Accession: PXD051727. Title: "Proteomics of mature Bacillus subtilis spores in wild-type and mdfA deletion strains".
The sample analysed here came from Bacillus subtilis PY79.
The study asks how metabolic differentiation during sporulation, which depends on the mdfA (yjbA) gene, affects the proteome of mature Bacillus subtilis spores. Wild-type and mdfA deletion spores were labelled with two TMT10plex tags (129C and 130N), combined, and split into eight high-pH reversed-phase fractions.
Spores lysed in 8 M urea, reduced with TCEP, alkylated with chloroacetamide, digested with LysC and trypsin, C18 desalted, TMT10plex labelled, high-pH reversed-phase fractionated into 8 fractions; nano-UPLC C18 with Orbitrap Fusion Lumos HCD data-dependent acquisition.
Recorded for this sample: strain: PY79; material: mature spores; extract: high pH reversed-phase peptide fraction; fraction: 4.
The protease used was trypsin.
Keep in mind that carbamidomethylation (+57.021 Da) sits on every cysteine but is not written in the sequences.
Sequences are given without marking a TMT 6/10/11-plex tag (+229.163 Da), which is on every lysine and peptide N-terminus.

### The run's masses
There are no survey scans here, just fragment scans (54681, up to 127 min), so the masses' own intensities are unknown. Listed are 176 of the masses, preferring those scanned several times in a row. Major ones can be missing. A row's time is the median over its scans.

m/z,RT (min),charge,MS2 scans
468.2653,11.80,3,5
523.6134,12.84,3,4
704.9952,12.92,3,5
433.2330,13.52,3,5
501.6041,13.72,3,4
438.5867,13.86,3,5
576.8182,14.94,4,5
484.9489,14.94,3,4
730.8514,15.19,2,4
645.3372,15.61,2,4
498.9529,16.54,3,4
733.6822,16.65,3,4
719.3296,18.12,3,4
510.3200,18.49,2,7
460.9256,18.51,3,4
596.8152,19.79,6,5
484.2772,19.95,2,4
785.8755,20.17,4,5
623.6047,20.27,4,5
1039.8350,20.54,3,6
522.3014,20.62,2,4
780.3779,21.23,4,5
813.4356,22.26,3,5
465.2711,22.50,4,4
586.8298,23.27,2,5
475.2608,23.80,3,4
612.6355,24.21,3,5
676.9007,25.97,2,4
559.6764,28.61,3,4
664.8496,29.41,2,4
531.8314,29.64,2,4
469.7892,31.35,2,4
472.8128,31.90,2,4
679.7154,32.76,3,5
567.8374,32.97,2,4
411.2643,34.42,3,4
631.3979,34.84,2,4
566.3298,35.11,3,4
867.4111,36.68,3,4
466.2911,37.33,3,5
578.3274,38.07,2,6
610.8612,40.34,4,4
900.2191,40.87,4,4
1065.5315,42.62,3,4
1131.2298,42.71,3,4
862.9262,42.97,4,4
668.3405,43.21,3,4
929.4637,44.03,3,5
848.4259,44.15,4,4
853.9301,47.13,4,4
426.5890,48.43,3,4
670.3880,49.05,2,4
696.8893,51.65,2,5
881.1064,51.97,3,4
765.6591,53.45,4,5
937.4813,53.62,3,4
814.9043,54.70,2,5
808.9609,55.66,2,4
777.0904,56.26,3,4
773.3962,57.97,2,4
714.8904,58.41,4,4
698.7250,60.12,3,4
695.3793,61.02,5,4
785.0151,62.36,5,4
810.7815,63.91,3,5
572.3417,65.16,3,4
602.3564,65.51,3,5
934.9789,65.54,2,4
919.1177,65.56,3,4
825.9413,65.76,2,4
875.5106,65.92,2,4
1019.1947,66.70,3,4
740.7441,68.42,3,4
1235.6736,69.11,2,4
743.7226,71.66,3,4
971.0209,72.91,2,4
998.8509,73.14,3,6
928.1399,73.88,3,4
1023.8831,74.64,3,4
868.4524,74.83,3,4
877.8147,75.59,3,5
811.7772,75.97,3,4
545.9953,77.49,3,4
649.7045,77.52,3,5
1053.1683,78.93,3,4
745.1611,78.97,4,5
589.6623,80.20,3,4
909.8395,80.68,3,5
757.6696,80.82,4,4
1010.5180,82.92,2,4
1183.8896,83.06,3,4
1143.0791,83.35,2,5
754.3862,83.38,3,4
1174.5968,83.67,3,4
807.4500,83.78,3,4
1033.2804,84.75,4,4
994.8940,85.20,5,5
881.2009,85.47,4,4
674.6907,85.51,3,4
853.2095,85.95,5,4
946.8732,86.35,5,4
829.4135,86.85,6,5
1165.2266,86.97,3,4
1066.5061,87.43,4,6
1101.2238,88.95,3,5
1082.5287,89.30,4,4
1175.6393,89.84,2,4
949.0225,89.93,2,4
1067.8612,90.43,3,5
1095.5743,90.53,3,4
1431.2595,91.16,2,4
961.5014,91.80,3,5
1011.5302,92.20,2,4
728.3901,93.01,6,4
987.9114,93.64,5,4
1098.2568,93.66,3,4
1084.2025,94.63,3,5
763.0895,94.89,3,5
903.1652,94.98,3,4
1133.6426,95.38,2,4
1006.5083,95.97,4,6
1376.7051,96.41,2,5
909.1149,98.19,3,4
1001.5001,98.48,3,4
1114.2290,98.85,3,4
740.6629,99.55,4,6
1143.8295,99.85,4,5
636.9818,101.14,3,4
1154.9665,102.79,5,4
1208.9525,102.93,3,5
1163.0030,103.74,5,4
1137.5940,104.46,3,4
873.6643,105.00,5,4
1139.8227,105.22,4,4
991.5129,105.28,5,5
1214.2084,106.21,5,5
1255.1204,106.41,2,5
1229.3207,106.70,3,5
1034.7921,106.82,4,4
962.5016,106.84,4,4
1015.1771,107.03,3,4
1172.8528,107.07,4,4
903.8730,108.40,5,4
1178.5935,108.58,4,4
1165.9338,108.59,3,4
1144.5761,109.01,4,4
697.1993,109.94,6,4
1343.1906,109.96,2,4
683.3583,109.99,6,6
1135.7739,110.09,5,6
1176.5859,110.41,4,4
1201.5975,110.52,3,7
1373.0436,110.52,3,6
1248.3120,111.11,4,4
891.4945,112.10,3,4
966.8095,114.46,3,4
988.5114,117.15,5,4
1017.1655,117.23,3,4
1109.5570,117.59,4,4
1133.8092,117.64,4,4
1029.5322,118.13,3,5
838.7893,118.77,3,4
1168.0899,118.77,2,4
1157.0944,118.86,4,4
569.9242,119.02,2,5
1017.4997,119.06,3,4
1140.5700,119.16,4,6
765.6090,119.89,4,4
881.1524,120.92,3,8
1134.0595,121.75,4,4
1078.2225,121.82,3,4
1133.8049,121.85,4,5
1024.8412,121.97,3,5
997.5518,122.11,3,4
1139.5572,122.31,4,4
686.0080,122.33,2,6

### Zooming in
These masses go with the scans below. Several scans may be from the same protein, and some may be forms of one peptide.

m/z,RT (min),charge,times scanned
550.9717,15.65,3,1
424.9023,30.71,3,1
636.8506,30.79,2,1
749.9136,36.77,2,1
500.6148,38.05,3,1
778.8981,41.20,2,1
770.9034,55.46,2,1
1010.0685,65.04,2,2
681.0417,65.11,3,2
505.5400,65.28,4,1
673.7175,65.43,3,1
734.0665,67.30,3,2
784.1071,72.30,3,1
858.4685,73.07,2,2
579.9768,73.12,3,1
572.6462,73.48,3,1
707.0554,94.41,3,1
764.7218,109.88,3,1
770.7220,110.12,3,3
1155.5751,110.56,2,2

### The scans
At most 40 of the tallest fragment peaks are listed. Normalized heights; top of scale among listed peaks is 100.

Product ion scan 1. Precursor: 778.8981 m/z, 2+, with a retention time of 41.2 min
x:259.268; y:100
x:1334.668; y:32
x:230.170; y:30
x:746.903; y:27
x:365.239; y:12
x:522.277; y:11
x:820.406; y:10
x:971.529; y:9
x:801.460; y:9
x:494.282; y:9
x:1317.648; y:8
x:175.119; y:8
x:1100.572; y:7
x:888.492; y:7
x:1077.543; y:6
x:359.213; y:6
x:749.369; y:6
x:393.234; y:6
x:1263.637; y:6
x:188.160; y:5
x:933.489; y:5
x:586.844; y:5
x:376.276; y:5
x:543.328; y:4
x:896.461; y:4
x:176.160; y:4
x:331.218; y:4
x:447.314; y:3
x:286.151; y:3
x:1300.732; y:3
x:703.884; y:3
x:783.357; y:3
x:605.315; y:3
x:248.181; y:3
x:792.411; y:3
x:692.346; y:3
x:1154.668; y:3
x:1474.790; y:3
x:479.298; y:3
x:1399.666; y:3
Identified fragments:
- y1, 175.12
- y8, 801.46
- y9, 888.49
- b1, 393.23
- b2, 522.28
- y2-NH3, 286.15
- y10-CH4SO, 971.53
- y11-CH4SO, 1100.57
- b3-CH4SO, 605.32
- b4-CH4SO, 692.35
- b5-CH4SO, 749.37
- b6-CH4SO, 820.41
- b7-CH4SO, 933.49
- b9-CH4SO, 1077.54
- a1, 365.24
- a2, 494.28
- precursor-CH4SO++, 746.90
- whole tag, 230.17
Suggested sequence: YEM[Oxidation]SGALSGLQR (90%)
From: Threonine--tRNA ligase 1 (thrS, P18255)

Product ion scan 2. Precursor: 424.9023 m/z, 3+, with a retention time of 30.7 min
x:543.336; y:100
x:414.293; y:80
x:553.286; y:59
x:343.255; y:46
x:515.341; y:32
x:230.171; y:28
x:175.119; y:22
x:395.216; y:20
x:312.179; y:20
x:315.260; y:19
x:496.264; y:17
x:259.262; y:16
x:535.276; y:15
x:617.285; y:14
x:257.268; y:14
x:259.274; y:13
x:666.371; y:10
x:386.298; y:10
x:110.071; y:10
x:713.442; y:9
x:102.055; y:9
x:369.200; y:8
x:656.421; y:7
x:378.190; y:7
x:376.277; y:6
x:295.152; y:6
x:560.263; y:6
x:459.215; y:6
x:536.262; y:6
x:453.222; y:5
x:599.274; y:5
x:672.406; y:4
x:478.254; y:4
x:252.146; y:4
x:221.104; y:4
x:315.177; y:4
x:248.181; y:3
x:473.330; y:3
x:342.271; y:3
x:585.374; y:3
Identified fragments:
- y1, 175.12
- y2, 312.18
- y3, 459.22
- y4, 560.26
- y5, 617.29
- b1, 343.26
- b2, 414.29
- b3, 543.34
- b4, 656.42
- b5, 713.44
- y2-NH3, 295.15
- y3-CH4SO, 395.22
- y4-CH4SO, 496.26
- y5-CH4SO, 553.29
- y5-H2O, 599.27
- y6-CH4SO, 666.37
- a1, 315.26
- a2, 386.30
- a3, 515.34
- imm E, 102.06
- imm H, 110.07
- whole tag, 230.17
Suggested sequence: IAELGTM[Oxidation]HR (99%)
From: Threonine--tRNA ligase 1 (thrS, P18255)

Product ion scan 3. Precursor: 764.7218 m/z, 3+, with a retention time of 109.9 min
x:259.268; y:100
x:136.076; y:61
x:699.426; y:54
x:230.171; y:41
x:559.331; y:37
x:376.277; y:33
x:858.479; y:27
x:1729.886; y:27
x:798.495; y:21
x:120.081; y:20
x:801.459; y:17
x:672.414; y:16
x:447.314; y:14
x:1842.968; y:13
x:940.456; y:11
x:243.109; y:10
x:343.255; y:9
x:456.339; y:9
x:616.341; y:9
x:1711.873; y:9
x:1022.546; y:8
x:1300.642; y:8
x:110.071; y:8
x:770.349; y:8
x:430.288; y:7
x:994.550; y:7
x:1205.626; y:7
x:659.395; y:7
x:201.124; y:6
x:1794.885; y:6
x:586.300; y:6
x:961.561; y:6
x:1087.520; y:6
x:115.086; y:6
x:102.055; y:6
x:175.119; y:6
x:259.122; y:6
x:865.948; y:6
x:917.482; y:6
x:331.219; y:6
Identified fragments:
- y1, 175.12
- y4, 586.30
- y6, 770.35
- y8, 940.46
- y9, 1087.52
- b1, 343.26
- b2, 456.34
- b4, 699.43
- b5, 798.50
- b6, 961.56
- b8, 1205.63
- imm E, 102.06
- imm F, 120.08
- imm Y, 136.08
- whole tag, 230.17
Suggested sequence: LIQDVYEDFGLSD[Dehydrated]YTFR (55%) or LIQDVYEDFGLS[Dehydrated]DYTFR (35%)
The doubt is over which residue is modified.
From: Threonine--tRNA ligase 1 (thrS, P18255)

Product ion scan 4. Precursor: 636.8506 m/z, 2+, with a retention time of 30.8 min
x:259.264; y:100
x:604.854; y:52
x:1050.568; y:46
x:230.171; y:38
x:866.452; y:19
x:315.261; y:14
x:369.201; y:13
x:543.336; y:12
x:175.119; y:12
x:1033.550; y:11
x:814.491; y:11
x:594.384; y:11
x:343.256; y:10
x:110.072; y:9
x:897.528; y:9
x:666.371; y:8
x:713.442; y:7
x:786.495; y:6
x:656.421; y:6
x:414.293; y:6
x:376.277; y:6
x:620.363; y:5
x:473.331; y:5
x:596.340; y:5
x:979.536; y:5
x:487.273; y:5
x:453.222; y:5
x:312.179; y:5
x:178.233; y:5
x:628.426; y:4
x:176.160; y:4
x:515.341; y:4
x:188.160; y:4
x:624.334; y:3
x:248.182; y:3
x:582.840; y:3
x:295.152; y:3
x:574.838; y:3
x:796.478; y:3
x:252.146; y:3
The same neutral mass as scan 2, at another charge and at about the same time. Recurring here: scan 2's b1, b2, b3, b4, b5, y1 and y2.
Identified fragments:
- y1, 175.12
- y2, 312.18
- b1, 343.26
- b2, 414.29
- b3, 543.34
- b4, 656.42
- b5, 713.44
- b6, 814.49
- y2-NH3, 295.15
- y6-CH4SO, 666.37
- y8-CH4SO, 866.45
- b6-H2O, 796.48
- b7-CH4SO, 897.53
- a1, 315.26
- a3, 515.34
- a4, 628.43
- a6, 786.50
- precursor-CH4SO++, 604.85
- imm H, 110.07
- whole tag, 230.17
Suggested sequence: IAELGTM[Oxidation]HR (99%)
From: Threonine--tRNA ligase 1 (thrS, P18255)

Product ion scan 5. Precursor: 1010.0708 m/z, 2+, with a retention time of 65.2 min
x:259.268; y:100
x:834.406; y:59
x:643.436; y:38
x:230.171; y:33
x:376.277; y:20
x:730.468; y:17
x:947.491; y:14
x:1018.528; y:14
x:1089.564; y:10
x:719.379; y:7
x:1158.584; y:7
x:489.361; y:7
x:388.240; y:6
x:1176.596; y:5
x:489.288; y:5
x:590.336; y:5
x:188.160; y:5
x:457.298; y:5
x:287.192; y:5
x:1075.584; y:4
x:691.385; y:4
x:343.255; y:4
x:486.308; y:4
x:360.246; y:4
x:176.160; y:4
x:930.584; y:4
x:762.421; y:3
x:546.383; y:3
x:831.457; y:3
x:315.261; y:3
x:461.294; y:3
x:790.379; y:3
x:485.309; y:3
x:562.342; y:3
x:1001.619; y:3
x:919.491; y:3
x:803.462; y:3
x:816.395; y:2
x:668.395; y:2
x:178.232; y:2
Identified fragments:
- y1, 376.28
- y2, 489.36
- y3, 546.38
- y4, 643.44
- y5, 730.47
- y7, 930.58
- y8, 1001.62
- b1, 287.19
- b2, 388.24
- b3, 489.29
- b4, 590.34
- b5, 719.38
- b6, 834.41
- b7, 947.49
- b8, 1018.53
- b9, 1089.56
- b10, 1176.60
- b6-H2O, 816.40
- b10-H2O, 1158.58
- a2, 360.25
- a3, 461.29
- a4, 562.34
- a5, 691.39
- a7, 919.49
- whole tag, 230.17
Suggested sequence: GTTTEDIAASISPGLK (99%)
From: Threonine--tRNA ligase 1 (thrS, P18255)

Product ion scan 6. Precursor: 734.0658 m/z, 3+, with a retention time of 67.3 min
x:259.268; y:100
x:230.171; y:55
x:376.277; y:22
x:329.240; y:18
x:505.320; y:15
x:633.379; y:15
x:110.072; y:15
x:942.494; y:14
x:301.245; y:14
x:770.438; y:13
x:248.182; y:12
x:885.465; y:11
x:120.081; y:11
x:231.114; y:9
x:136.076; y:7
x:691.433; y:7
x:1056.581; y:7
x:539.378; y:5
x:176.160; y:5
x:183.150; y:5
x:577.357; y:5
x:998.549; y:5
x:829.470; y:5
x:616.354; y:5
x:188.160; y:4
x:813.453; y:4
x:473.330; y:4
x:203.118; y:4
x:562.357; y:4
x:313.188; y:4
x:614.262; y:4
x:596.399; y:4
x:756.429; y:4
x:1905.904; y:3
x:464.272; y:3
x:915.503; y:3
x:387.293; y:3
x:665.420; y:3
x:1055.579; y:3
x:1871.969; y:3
Identified fragments:
- y1, 376.28
- y2, 505.32
- y3, 633.38
- y4, 770.44
- y5, 885.47
- y6, 998.55
- y14, 1871.97
- b1, 329.24
- b3, 539.38
- b4, 596.40
- b5, 756.43
- b6, 813.45
- b7, 942.49
- b8, 1055.58
- y3-NH3, 616.35
- a1, 301.25
- int PIGCGE, 614.26
- imm H, 110.07
- imm F, 120.08
- whole tag, 230.17
Suggested sequence: VPIGCGELFIDHQEK (99%)
From: Uncharacterized N-acetyltransferase CgeE (cgeE, P42093)

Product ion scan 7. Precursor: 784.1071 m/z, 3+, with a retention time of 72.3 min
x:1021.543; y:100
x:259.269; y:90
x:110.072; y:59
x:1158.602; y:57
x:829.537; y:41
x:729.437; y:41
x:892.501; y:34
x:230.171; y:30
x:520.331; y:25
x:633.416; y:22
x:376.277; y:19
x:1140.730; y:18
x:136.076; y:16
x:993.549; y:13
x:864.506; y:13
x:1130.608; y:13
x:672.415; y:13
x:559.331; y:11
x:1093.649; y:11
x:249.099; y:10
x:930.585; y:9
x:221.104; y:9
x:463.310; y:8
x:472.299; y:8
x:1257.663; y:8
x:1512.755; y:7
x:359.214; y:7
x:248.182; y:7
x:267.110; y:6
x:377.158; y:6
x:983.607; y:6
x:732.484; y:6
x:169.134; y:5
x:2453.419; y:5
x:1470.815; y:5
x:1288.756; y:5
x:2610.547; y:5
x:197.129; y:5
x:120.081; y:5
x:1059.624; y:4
Identified fragments:
- y1, 376.28
- y2, 463.31
- y3, 520.33
- y4, 633.42
- y5, 732.48
- y6, 829.54
- y7, 930.59
- y8, 1093.65
- b1, 359.21
- b2, 472.30
- b3, 559.33
- b4, 672.42
- b5, 729.44
- b6, 892.50
- b7, 1021.54
- b8, 1158.60
- b9, 1257.66
- a6, 864.51
- a7, 993.55
- a8, 1130.61
- int PV-CO, 169.13
- int PV, 197.13
- int EH-H2O, 249.10
- int EH, 267.11
- imm H, 110.07
- imm Y, 136.08
- whole tag, 230.17
Suggested sequence: EISLGYEHVYTPVLGSK (99%)
From: Threonine--tRNA ligase 1 (thrS, P18255)

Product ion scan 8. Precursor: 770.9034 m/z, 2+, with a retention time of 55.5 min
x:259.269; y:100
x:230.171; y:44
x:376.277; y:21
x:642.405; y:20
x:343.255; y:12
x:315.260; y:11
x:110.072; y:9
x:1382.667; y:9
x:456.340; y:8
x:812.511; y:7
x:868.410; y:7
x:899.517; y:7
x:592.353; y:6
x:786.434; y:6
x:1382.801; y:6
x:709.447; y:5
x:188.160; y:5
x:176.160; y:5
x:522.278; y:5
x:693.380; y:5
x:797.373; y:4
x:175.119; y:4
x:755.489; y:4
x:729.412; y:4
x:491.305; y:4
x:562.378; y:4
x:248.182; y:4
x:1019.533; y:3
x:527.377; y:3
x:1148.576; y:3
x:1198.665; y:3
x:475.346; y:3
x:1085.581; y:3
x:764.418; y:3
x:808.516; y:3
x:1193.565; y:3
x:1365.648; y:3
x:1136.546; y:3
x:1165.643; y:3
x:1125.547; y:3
Identified fragments:
- y1, 175.12
- y10, 1019.53
- y11, 1148.58
- b2, 522.28
- b5, 797.37
- b6, 868.41
- b9, 1125.55
- whole tag, 230.17
Suggested sequence: YEMSGALSGLQR (90%)
From: Threonine--tRNA ligase 1 (thrS, P18255)
Likely interfering peptide: ILADLGHTDK, 2+, precursor 770.96. Ions: y1 376.28, b2 456.34, y2 491.31, b3 527.38, y3 592.35, b4 642.41, y4 729.41, b5 755.49, y5 786.43, b6 812.51, y6 899.52, y8 1085.58, b9 1165.64, y9 1198.67

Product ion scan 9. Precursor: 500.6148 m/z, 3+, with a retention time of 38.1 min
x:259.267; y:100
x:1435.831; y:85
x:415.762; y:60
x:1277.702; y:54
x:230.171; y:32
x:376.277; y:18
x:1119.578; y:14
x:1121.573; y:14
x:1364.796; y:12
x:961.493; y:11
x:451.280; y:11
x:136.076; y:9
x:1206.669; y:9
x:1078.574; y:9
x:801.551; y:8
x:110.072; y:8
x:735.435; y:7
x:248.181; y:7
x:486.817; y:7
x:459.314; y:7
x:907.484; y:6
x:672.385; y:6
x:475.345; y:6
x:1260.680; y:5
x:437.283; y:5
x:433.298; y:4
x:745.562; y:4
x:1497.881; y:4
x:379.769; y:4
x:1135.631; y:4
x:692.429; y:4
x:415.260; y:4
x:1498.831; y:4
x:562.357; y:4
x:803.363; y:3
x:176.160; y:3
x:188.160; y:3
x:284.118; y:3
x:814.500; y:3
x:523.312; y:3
Identified fragments: no assignments
Suggested sequence: unassigned

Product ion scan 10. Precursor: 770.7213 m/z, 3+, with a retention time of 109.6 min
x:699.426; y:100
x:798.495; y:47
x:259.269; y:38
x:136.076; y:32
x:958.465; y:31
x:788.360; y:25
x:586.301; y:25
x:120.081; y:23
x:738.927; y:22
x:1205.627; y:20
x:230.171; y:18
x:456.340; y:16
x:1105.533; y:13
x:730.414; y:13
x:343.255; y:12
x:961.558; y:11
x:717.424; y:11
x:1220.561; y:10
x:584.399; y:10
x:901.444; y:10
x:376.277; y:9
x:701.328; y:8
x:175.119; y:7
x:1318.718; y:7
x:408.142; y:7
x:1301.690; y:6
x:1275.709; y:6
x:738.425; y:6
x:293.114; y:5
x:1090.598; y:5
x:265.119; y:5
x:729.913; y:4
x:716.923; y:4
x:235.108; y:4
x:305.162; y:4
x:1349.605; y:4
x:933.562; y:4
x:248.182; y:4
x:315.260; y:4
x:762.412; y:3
Identified fragments:
- y1, 175.12
- y4, 586.30
- y5, 701.33
- y6, 788.36
- y7, 901.44
- y8, 958.47
- y9, 1105.53
- y10, 1220.56
- y11, 1349.61
- b1, 343.26
- b2, 456.34
- b3, 584.40
- b4, 699.43
- b5, 798.50
- b6, 961.56
- b7, 1090.60
- b8, 1205.63
- y2-NH3, 305.16
- a1, 315.26
- a6, 933.56
- int YT, 265.12
- int YE, 293.11
- int YED, 408.14
- imm F, 120.08
- imm Y, 136.08
- whole tag, 230.17
Suggested sequence: LIQDVYEDFGLSDYTFR (99%)
From: Threonine--tRNA ligase 1 (thrS, P18255)

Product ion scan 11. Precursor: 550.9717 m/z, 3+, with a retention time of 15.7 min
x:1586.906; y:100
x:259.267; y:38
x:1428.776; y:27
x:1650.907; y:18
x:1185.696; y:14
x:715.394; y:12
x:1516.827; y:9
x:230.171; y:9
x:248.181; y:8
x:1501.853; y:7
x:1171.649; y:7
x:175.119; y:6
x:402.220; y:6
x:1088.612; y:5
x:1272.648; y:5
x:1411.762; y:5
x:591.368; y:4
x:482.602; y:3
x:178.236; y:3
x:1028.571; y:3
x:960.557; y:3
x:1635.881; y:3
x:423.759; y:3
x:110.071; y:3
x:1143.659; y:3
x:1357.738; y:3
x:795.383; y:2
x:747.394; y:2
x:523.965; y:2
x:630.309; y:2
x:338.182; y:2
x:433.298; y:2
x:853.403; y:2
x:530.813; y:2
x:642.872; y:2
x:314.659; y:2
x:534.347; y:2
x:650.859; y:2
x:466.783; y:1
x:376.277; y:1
Identified fragments:
- y1, 175.12
- b2, 402.22
- b4++, 423.76
- b5, 960.56
- b6, 1088.61
- y8-CH4SO, 1185.70
- b7-CH4SO, 1171.65
- precursor, 1650.91
- whole tag, 230.17
Suggested sequence: GDSKNQM[Oxidation]LQR (90%)
From: Threonine--tRNA ligase 1 (thrS, P18255)

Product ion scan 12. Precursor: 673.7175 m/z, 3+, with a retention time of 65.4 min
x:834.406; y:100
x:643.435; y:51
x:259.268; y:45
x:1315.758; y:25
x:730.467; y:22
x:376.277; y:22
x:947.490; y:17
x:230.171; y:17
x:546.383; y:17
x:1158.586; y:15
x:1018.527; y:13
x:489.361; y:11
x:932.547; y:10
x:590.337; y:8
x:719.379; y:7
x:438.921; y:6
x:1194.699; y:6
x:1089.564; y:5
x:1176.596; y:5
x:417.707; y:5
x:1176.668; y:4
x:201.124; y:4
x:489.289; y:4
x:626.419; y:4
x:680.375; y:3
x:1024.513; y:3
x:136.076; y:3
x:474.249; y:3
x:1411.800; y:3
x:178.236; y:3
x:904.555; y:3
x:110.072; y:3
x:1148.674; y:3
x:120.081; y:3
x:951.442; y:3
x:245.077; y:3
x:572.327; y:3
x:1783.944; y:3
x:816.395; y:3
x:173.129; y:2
Same neutral mass as scan 5, in a different charge state and at about the same time. Recurring here: that scan's b8, b9, b10, y1, y2, y3, y4 and y5.
Identified fragments:
- y1, 376.28
- y2, 489.36
- y3, 546.38
- y4, 643.44
- y5, 730.47
- b3, 489.29
- b4, 590.34
- b5, 719.38
- b6, 834.41
- b7, 947.49
- b8, 1018.53
- b9, 1089.56
- b10, 1176.60
- y12-H2O, 1411.80
- b4-H2O, 572.33
- b6-H2O, 816.40
- b10-H2O, 1158.59
- int SI-CO, 173.13
- int SI, 201.12
- int ED, 245.08
- whole tag, 230.17
Suggested sequence: GTTTEDIAASISPGLK (99%)
From: Threonine--tRNA ligase 1 (thrS, P18255)

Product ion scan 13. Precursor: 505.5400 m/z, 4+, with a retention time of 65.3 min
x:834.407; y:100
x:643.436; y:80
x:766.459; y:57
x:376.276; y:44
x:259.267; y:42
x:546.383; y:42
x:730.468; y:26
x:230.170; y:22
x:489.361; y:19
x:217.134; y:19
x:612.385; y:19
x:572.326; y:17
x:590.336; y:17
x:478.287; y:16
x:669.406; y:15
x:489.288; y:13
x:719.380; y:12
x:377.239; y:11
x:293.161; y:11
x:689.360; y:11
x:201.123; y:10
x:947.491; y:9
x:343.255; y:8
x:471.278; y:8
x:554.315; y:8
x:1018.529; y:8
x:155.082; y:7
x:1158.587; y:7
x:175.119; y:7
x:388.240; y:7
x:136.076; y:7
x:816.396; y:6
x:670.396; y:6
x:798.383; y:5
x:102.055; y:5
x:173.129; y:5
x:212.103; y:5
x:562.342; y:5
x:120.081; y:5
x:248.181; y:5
Same neutral mass as scan 12, in a different charge state and at about the same time. Shared peaks include scan 12's b6, b7, b8, y1, y2, y3, y4 and y5.
Identified fragments:
- y1, 376.28
- y2, 489.36
- y3, 546.38
- y4, 643.44
- y5, 730.47
- b2, 388.24
- b3, 489.29
- b4, 590.34
- b5, 719.38
- b6, 834.41
- b7, 947.49
- b8, 1018.53
- b3-H2O, 471.28
- b4-H2O, 572.33
- b6-H2O, 816.40
- b10-H2O, 1158.59
- a4, 562.34
- int PG, 155.08
- int SI-CO, 173.13
- int SI, 201.12
- imm E, 102.06
- whole tag, 230.17
Suggested sequence: GTTTEDIAASISPGLK (99%)
From: Threonine--tRNA ligase 1 (thrS, P18255)

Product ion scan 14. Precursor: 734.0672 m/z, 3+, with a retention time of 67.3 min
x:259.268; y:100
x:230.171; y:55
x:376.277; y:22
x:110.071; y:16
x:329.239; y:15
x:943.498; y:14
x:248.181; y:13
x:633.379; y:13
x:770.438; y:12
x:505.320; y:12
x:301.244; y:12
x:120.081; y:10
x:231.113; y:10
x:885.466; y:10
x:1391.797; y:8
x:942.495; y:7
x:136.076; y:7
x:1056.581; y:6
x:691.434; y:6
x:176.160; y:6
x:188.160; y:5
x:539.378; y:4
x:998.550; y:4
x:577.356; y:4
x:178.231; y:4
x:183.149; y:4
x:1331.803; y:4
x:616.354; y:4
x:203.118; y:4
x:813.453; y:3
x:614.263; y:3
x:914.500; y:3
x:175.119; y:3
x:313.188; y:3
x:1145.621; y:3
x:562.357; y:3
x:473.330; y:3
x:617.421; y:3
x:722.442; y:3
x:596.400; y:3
The same precursor as scan 6 and at about the same time. Recurring here: scan 6's b6, b7, y1, y2, y3, y4, y5 and y6.
Identified fragments:
- y1, 376.28
- y2, 505.32
- y3, 633.38
- y4, 770.44
- y5, 885.47
- y6, 998.55
- y7, 1145.62
- b1, 329.24
- b3, 539.38
- b4, 596.40
- b6, 813.45
- b7, 942.50
- y3-NH3, 616.35
- a1, 301.24
- a7, 914.50
- int PIGCGE, 614.26
- imm H, 110.07
- imm F, 120.08
- whole tag, 230.17
Suggested sequence: VPIGCGELFIDHQEK (99%)
From: Uncharacterized N-acetyltransferase CgeE (cgeE, P42093)

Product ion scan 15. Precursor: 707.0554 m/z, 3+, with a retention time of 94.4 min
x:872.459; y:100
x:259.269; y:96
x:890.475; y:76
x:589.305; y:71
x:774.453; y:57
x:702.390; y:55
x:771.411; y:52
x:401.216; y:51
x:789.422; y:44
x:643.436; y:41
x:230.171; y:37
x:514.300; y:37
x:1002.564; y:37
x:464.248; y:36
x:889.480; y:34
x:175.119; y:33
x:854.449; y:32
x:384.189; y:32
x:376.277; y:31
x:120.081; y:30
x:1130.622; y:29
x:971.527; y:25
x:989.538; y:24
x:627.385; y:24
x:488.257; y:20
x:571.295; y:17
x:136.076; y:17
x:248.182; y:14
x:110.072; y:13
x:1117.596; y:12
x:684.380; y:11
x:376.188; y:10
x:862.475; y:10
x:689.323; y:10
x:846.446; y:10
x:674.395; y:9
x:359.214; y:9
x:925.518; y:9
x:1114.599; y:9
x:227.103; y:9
Identified fragments:
- y1, 175.12
- y3, 401.22
- y4, 514.30
- y5, 627.39
- y6, 774.45
- y7, 889.48
- y8, 1002.56
- y9, 1130.62
- b1, 359.21
- b2, 488.26
- b3, 589.31
- b4, 702.39
- b5, 789.42
- b6, 890.48
- b7, 989.54
- b8, 1117.60
- y3-NH3, 384.19
- b3-H2O, 571.30
- b4-H2O, 684.38
- b5-H2O, 771.41
- b6-H2O, 872.46
- b7-H2O, 971.53
- a4, 674.40
- a6, 862.48
- int PE, 227.10
- int LDF, 376.19
- imm F, 120.08
- whole tag, 230.17
Suggested sequence: EETLSTVQLDFLLPER (99%)
From: Threonine--tRNA ligase 1 (thrS, P18255)

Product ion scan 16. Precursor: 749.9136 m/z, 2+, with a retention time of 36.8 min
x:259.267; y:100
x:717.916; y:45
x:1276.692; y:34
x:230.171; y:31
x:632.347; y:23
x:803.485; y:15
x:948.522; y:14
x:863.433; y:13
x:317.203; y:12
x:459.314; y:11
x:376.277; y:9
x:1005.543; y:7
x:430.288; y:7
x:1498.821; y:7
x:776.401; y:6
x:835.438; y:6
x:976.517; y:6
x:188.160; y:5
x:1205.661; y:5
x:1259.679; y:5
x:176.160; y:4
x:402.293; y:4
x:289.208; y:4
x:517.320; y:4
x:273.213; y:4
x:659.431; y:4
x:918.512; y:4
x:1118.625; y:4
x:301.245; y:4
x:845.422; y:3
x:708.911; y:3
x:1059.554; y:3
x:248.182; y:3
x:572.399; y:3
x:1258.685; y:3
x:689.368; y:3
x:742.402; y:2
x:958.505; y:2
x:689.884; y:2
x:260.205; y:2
Identified fragments:
- y1, 376.28
- b1, 317.20
- b2, 430.29
- b3, 517.32
- b4, 632.35
- b5, 689.37
- b6, 776.40
- b7, 863.43
- b8, 976.52
- y2-CH4SO, 459.31
- y3-CH4SO, 572.40
- y4-CH4SO, 659.43
- y6-CH4SO, 803.49
- y7-CH4SO, 918.51
- y8-CH4SO, 1005.54
- y9-CH4SO, 1118.63
- b7-H2O, 845.42
- b8-H2O, 958.51
- b9-CH4SO, 1059.55
- a1, 289.21
- a2, 402.29
- a7, 835.44
- a8, 948.52
- precursor-CH4SO++, 717.92
- precursor, 1498.82
- whole tag, 230.17
Suggested sequence: SLSDGSSIM[Oxidation]K (99%)
From: Uncharacterized N-acetyltransferase CgeE (cgeE, P42093)

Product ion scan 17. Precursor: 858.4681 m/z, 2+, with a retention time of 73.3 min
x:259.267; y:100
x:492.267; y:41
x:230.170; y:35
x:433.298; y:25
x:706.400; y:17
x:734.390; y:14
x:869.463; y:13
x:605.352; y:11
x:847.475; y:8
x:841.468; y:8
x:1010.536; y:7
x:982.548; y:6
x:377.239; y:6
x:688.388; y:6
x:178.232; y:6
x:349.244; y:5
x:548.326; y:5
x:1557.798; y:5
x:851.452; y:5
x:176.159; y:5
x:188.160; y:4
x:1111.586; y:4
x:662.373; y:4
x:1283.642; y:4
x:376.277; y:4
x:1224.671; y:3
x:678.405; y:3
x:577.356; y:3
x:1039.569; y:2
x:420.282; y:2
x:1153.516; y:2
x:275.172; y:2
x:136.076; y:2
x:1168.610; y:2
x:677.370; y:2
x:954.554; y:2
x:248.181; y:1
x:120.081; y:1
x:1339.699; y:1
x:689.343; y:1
Identified fragments:
- y1, 376.28
- y2, 433.30
- y3, 548.33
- y4, 677.37
- y5, 734.39
- y6, 847.48
- y7, 1010.54
- y8, 1111.59
- y9, 1224.67
- y10, 1339.70
- b1, 377.24
- b2, 492.27
- b3, 605.35
- b4, 706.40
- b5, 869.46
- b6, 982.55
- b7, 1039.57
- b8, 1168.61
- b9, 1283.64
- b4-H2O, 688.39
- b5-H2O, 851.45
- a1, 349.24
- a3, 577.36
- a4, 678.41
- a5, 841.47
- a6, 954.55
- imm F, 120.08
- imm Y, 136.08
- whole tag, 230.17
Suggested sequence: FDLTYIGEDGK (99%)
From: Threonine--tRNA ligase 1 (thrS, P18255)

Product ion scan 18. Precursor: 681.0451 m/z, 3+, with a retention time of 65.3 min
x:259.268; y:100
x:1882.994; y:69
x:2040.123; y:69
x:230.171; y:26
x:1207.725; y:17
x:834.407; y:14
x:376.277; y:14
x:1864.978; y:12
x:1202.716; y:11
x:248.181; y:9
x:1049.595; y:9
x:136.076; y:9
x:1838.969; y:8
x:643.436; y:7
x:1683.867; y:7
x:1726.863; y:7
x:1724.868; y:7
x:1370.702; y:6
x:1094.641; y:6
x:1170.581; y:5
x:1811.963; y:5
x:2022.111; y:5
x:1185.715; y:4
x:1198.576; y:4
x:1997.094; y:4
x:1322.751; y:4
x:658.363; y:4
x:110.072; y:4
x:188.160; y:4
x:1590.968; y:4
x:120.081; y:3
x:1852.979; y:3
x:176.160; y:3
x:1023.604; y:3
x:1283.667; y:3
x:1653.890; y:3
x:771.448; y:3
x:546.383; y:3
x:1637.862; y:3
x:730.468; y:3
Identified fragments: no assignments
Suggested sequence: none found

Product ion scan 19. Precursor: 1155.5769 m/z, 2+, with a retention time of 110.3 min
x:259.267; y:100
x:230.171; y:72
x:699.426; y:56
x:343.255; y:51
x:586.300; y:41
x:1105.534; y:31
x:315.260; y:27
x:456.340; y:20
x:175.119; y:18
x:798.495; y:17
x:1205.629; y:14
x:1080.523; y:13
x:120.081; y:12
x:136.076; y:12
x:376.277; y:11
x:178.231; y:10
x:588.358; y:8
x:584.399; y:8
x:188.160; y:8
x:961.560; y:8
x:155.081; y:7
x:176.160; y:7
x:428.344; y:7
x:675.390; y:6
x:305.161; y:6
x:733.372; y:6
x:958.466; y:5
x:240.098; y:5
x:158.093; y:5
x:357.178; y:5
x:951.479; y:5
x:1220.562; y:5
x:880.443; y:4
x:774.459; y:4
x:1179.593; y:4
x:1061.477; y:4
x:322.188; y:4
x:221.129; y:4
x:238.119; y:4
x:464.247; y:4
The same neutral mass as scan 10, in a different charge state. The peaks in common include scan 10's b5, b6, b8, y1, y4, y8, y9 and y10.
Identified fragments:
- y1, 175.12
- y2, 322.19
- y4, 586.30
- y8, 958.47
- y9, 1105.53
- y10, 1220.56
- b1, 343.26
- b2, 456.34
- b3, 584.40
- b4, 699.43
- b5, 798.50
- b6, 961.56
- b8, 1205.63
- y1-NH3, 158.09
- y2-NH3, 305.16
- a1, 315.26
- a2, 428.34
- int IQD, 357.18
- imm F, 120.08
- imm Y, 136.08
- whole tag, 230.17
Suggested sequence: LIQDVYEDFGLSDYTFR (99%)
From: Threonine--tRNA ligase 1 (thrS, P18255)

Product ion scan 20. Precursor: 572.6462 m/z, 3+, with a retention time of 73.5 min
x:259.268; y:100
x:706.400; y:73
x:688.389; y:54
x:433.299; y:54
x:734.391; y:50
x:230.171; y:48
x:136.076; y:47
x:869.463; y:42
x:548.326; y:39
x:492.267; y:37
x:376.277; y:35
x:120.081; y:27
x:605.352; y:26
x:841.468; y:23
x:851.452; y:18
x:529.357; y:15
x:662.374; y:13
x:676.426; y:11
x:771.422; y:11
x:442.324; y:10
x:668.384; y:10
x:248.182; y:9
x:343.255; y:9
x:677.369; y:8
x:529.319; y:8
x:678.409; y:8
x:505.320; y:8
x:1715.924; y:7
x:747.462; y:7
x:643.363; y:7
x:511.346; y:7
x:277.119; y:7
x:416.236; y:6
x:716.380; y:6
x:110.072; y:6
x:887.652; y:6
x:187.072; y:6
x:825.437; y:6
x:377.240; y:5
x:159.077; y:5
Same neutral mass as scan 17, in a different charge state and at about the same time. The peaks in common include scan 17's b3, b4, b5, y1, y2, y3, y4 and y5.
Identified fragments:
- y1, 376.28
- y2, 433.30
- y3, 548.33
- y4, 677.37
- y5, 734.39
- b1, 377.24
- b2, 492.27
- b3, 605.35
- b4, 706.40
- b5, 869.46
- y5-H2O, 716.38
- b4-H2O, 688.39
- b5-H2O, 851.45
- a4, 678.41
- a5, 841.47
- precursor, 1715.92
- int GE-CO, 159.08
- int GE, 187.07
- imm F, 120.08
- imm Y, 136.08
- whole tag, 230.17
Suggested sequence: FDLTYIGEDGK (99%)
From: Threonine--tRNA ligase 1 (thrS, P18255)

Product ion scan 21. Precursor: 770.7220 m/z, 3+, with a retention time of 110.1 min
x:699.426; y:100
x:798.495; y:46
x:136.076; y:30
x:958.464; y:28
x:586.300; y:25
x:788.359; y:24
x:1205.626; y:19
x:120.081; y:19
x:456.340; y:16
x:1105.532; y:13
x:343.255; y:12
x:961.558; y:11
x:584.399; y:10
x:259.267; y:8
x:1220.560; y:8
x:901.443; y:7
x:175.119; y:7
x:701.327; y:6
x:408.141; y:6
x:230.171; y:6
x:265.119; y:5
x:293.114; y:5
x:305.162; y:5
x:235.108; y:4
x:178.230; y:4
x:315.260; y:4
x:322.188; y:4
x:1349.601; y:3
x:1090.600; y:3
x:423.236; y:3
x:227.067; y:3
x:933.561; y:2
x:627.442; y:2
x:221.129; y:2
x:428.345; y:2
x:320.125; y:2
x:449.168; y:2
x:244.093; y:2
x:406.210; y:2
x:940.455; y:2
The same precursor as scan 10. Shared peaks include scan 10's y4, y5, y6, y7, y8, y9, y10 and y11.
Identified fragments:
- y1, 175.12
- y2, 322.19
- y3, 423.24
- y4, 586.30
- y5, 701.33
- y6, 788.36
- y7, 901.44
- y8, 958.46
- y9, 1105.53
- y10, 1220.56
- y11, 1349.60
- b1, 343.26
- b2, 456.34
- b3, 584.40
- b4, 699.43
- b5, 798.50
- b6, 961.56
- b7, 1090.60
- b8, 1205.63
- y2-NH3, 305.16
- y3-NH3, 406.21
- y8-H2O, 940.46
- a1, 315.26
- a2, 428.35
- a6, 933.56
- int QD, 244.09
- int YT, 265.12
- int YE, 293.11
- int DFG, 320.13
- int YED, 408.14
- int EDFG, 449.17
- imm F, 120.08
- imm Y, 136.08
- whole tag, 230.17
Suggested sequence: LIQDVYEDFGLSDYTFR (99%)
From: Threonine--tRNA ligase 1 (thrS, P18255)

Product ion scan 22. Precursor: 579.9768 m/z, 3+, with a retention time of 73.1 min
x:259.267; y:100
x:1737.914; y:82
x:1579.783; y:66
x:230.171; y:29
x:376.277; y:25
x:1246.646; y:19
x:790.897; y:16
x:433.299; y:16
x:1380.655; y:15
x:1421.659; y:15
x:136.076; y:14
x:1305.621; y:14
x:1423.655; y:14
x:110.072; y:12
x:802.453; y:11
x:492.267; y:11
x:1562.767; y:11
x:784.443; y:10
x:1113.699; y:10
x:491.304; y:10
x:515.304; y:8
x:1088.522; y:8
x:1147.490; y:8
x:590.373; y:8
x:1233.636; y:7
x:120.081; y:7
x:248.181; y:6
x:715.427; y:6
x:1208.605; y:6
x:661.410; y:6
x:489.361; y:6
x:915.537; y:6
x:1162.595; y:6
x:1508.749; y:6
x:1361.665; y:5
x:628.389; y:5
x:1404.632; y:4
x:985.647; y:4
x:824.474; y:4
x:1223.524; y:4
Identified fragments:
- y1, 376.28
- y2, 433.30
- y9, 1246.65
- b2, 492.27
- b9, 1305.62
- precursor, 1737.91
- imm F, 120.08
- imm Y, 136.08
- whole tag, 230.17
Suggested sequence: FDLTYIGEDGK + a sodium ion in place of a proton (+21.982 Da) (site open) (25%)
From: Threonine--tRNA ligase 1 (thrS, P18255), if the peptide is right

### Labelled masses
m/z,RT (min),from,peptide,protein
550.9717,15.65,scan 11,GDSKNQM[Oxidation]LQR,thrS
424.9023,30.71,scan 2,IAELGTM[Oxidation]HR,thrS
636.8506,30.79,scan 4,IAELGTM[Oxidation]HR,thrS
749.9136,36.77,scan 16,SLSDGSSIM[Oxidation]K,cgeE
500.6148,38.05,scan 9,unlabelled,-
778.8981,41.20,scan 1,YEM[Oxidation]SGALSGLQR,thrS
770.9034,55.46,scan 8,YEMSGALSGLQR,thrS
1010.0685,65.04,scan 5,GTTTEDIAASISPGLK,thrS
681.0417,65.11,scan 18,unlabelled,-
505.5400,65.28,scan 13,GTTTEDIAASISPGLK,thrS
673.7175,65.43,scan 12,GTTTEDIAASISPGLK,thrS
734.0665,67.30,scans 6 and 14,VPIGCGELFIDHQEK,cgeE
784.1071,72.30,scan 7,EISLGYEHVYTPVLGSK,thrS
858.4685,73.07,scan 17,FDLTYIGEDGK,thrS
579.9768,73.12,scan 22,FDLTYIGEDGK with a sodium ion in place of a proton (+21.982 Da); the site is not settled (only a guess),"thrS, if the peptide is right"
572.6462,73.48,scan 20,FDLTYIGEDGK,thrS
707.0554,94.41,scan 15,EETLSTVQLDFLLPER,thrS
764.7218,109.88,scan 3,LIQDVYEDFGLSD[Dehydrated]YTFR (site uncertain),thrS
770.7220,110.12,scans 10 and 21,LIQDVYEDFGLSDYTFR,thrS
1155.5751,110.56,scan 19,LIQDVYEDFGLSDYTFR,thrS

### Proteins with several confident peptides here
- Scans 1, 2, 3, 4, 5, 7, 8, 10, 11, 12, 13, 15, 17, 19, 20 and 21: 8 peptides of Threonine--tRNA ligase 1 (thrS, P18255). These scans cover residues 20-35, 210-219, 288-304, 359-379, 407-423 and 485-511 of its 643 residues. Scan 22 may belong here too.
- Scans 6, 14 and 16: 2 peptides of Uncharacterized N-acetyltransferase CgeE (cgeE, P42093). These scans cover residues 123-132 and 173-187 of its 259 residues.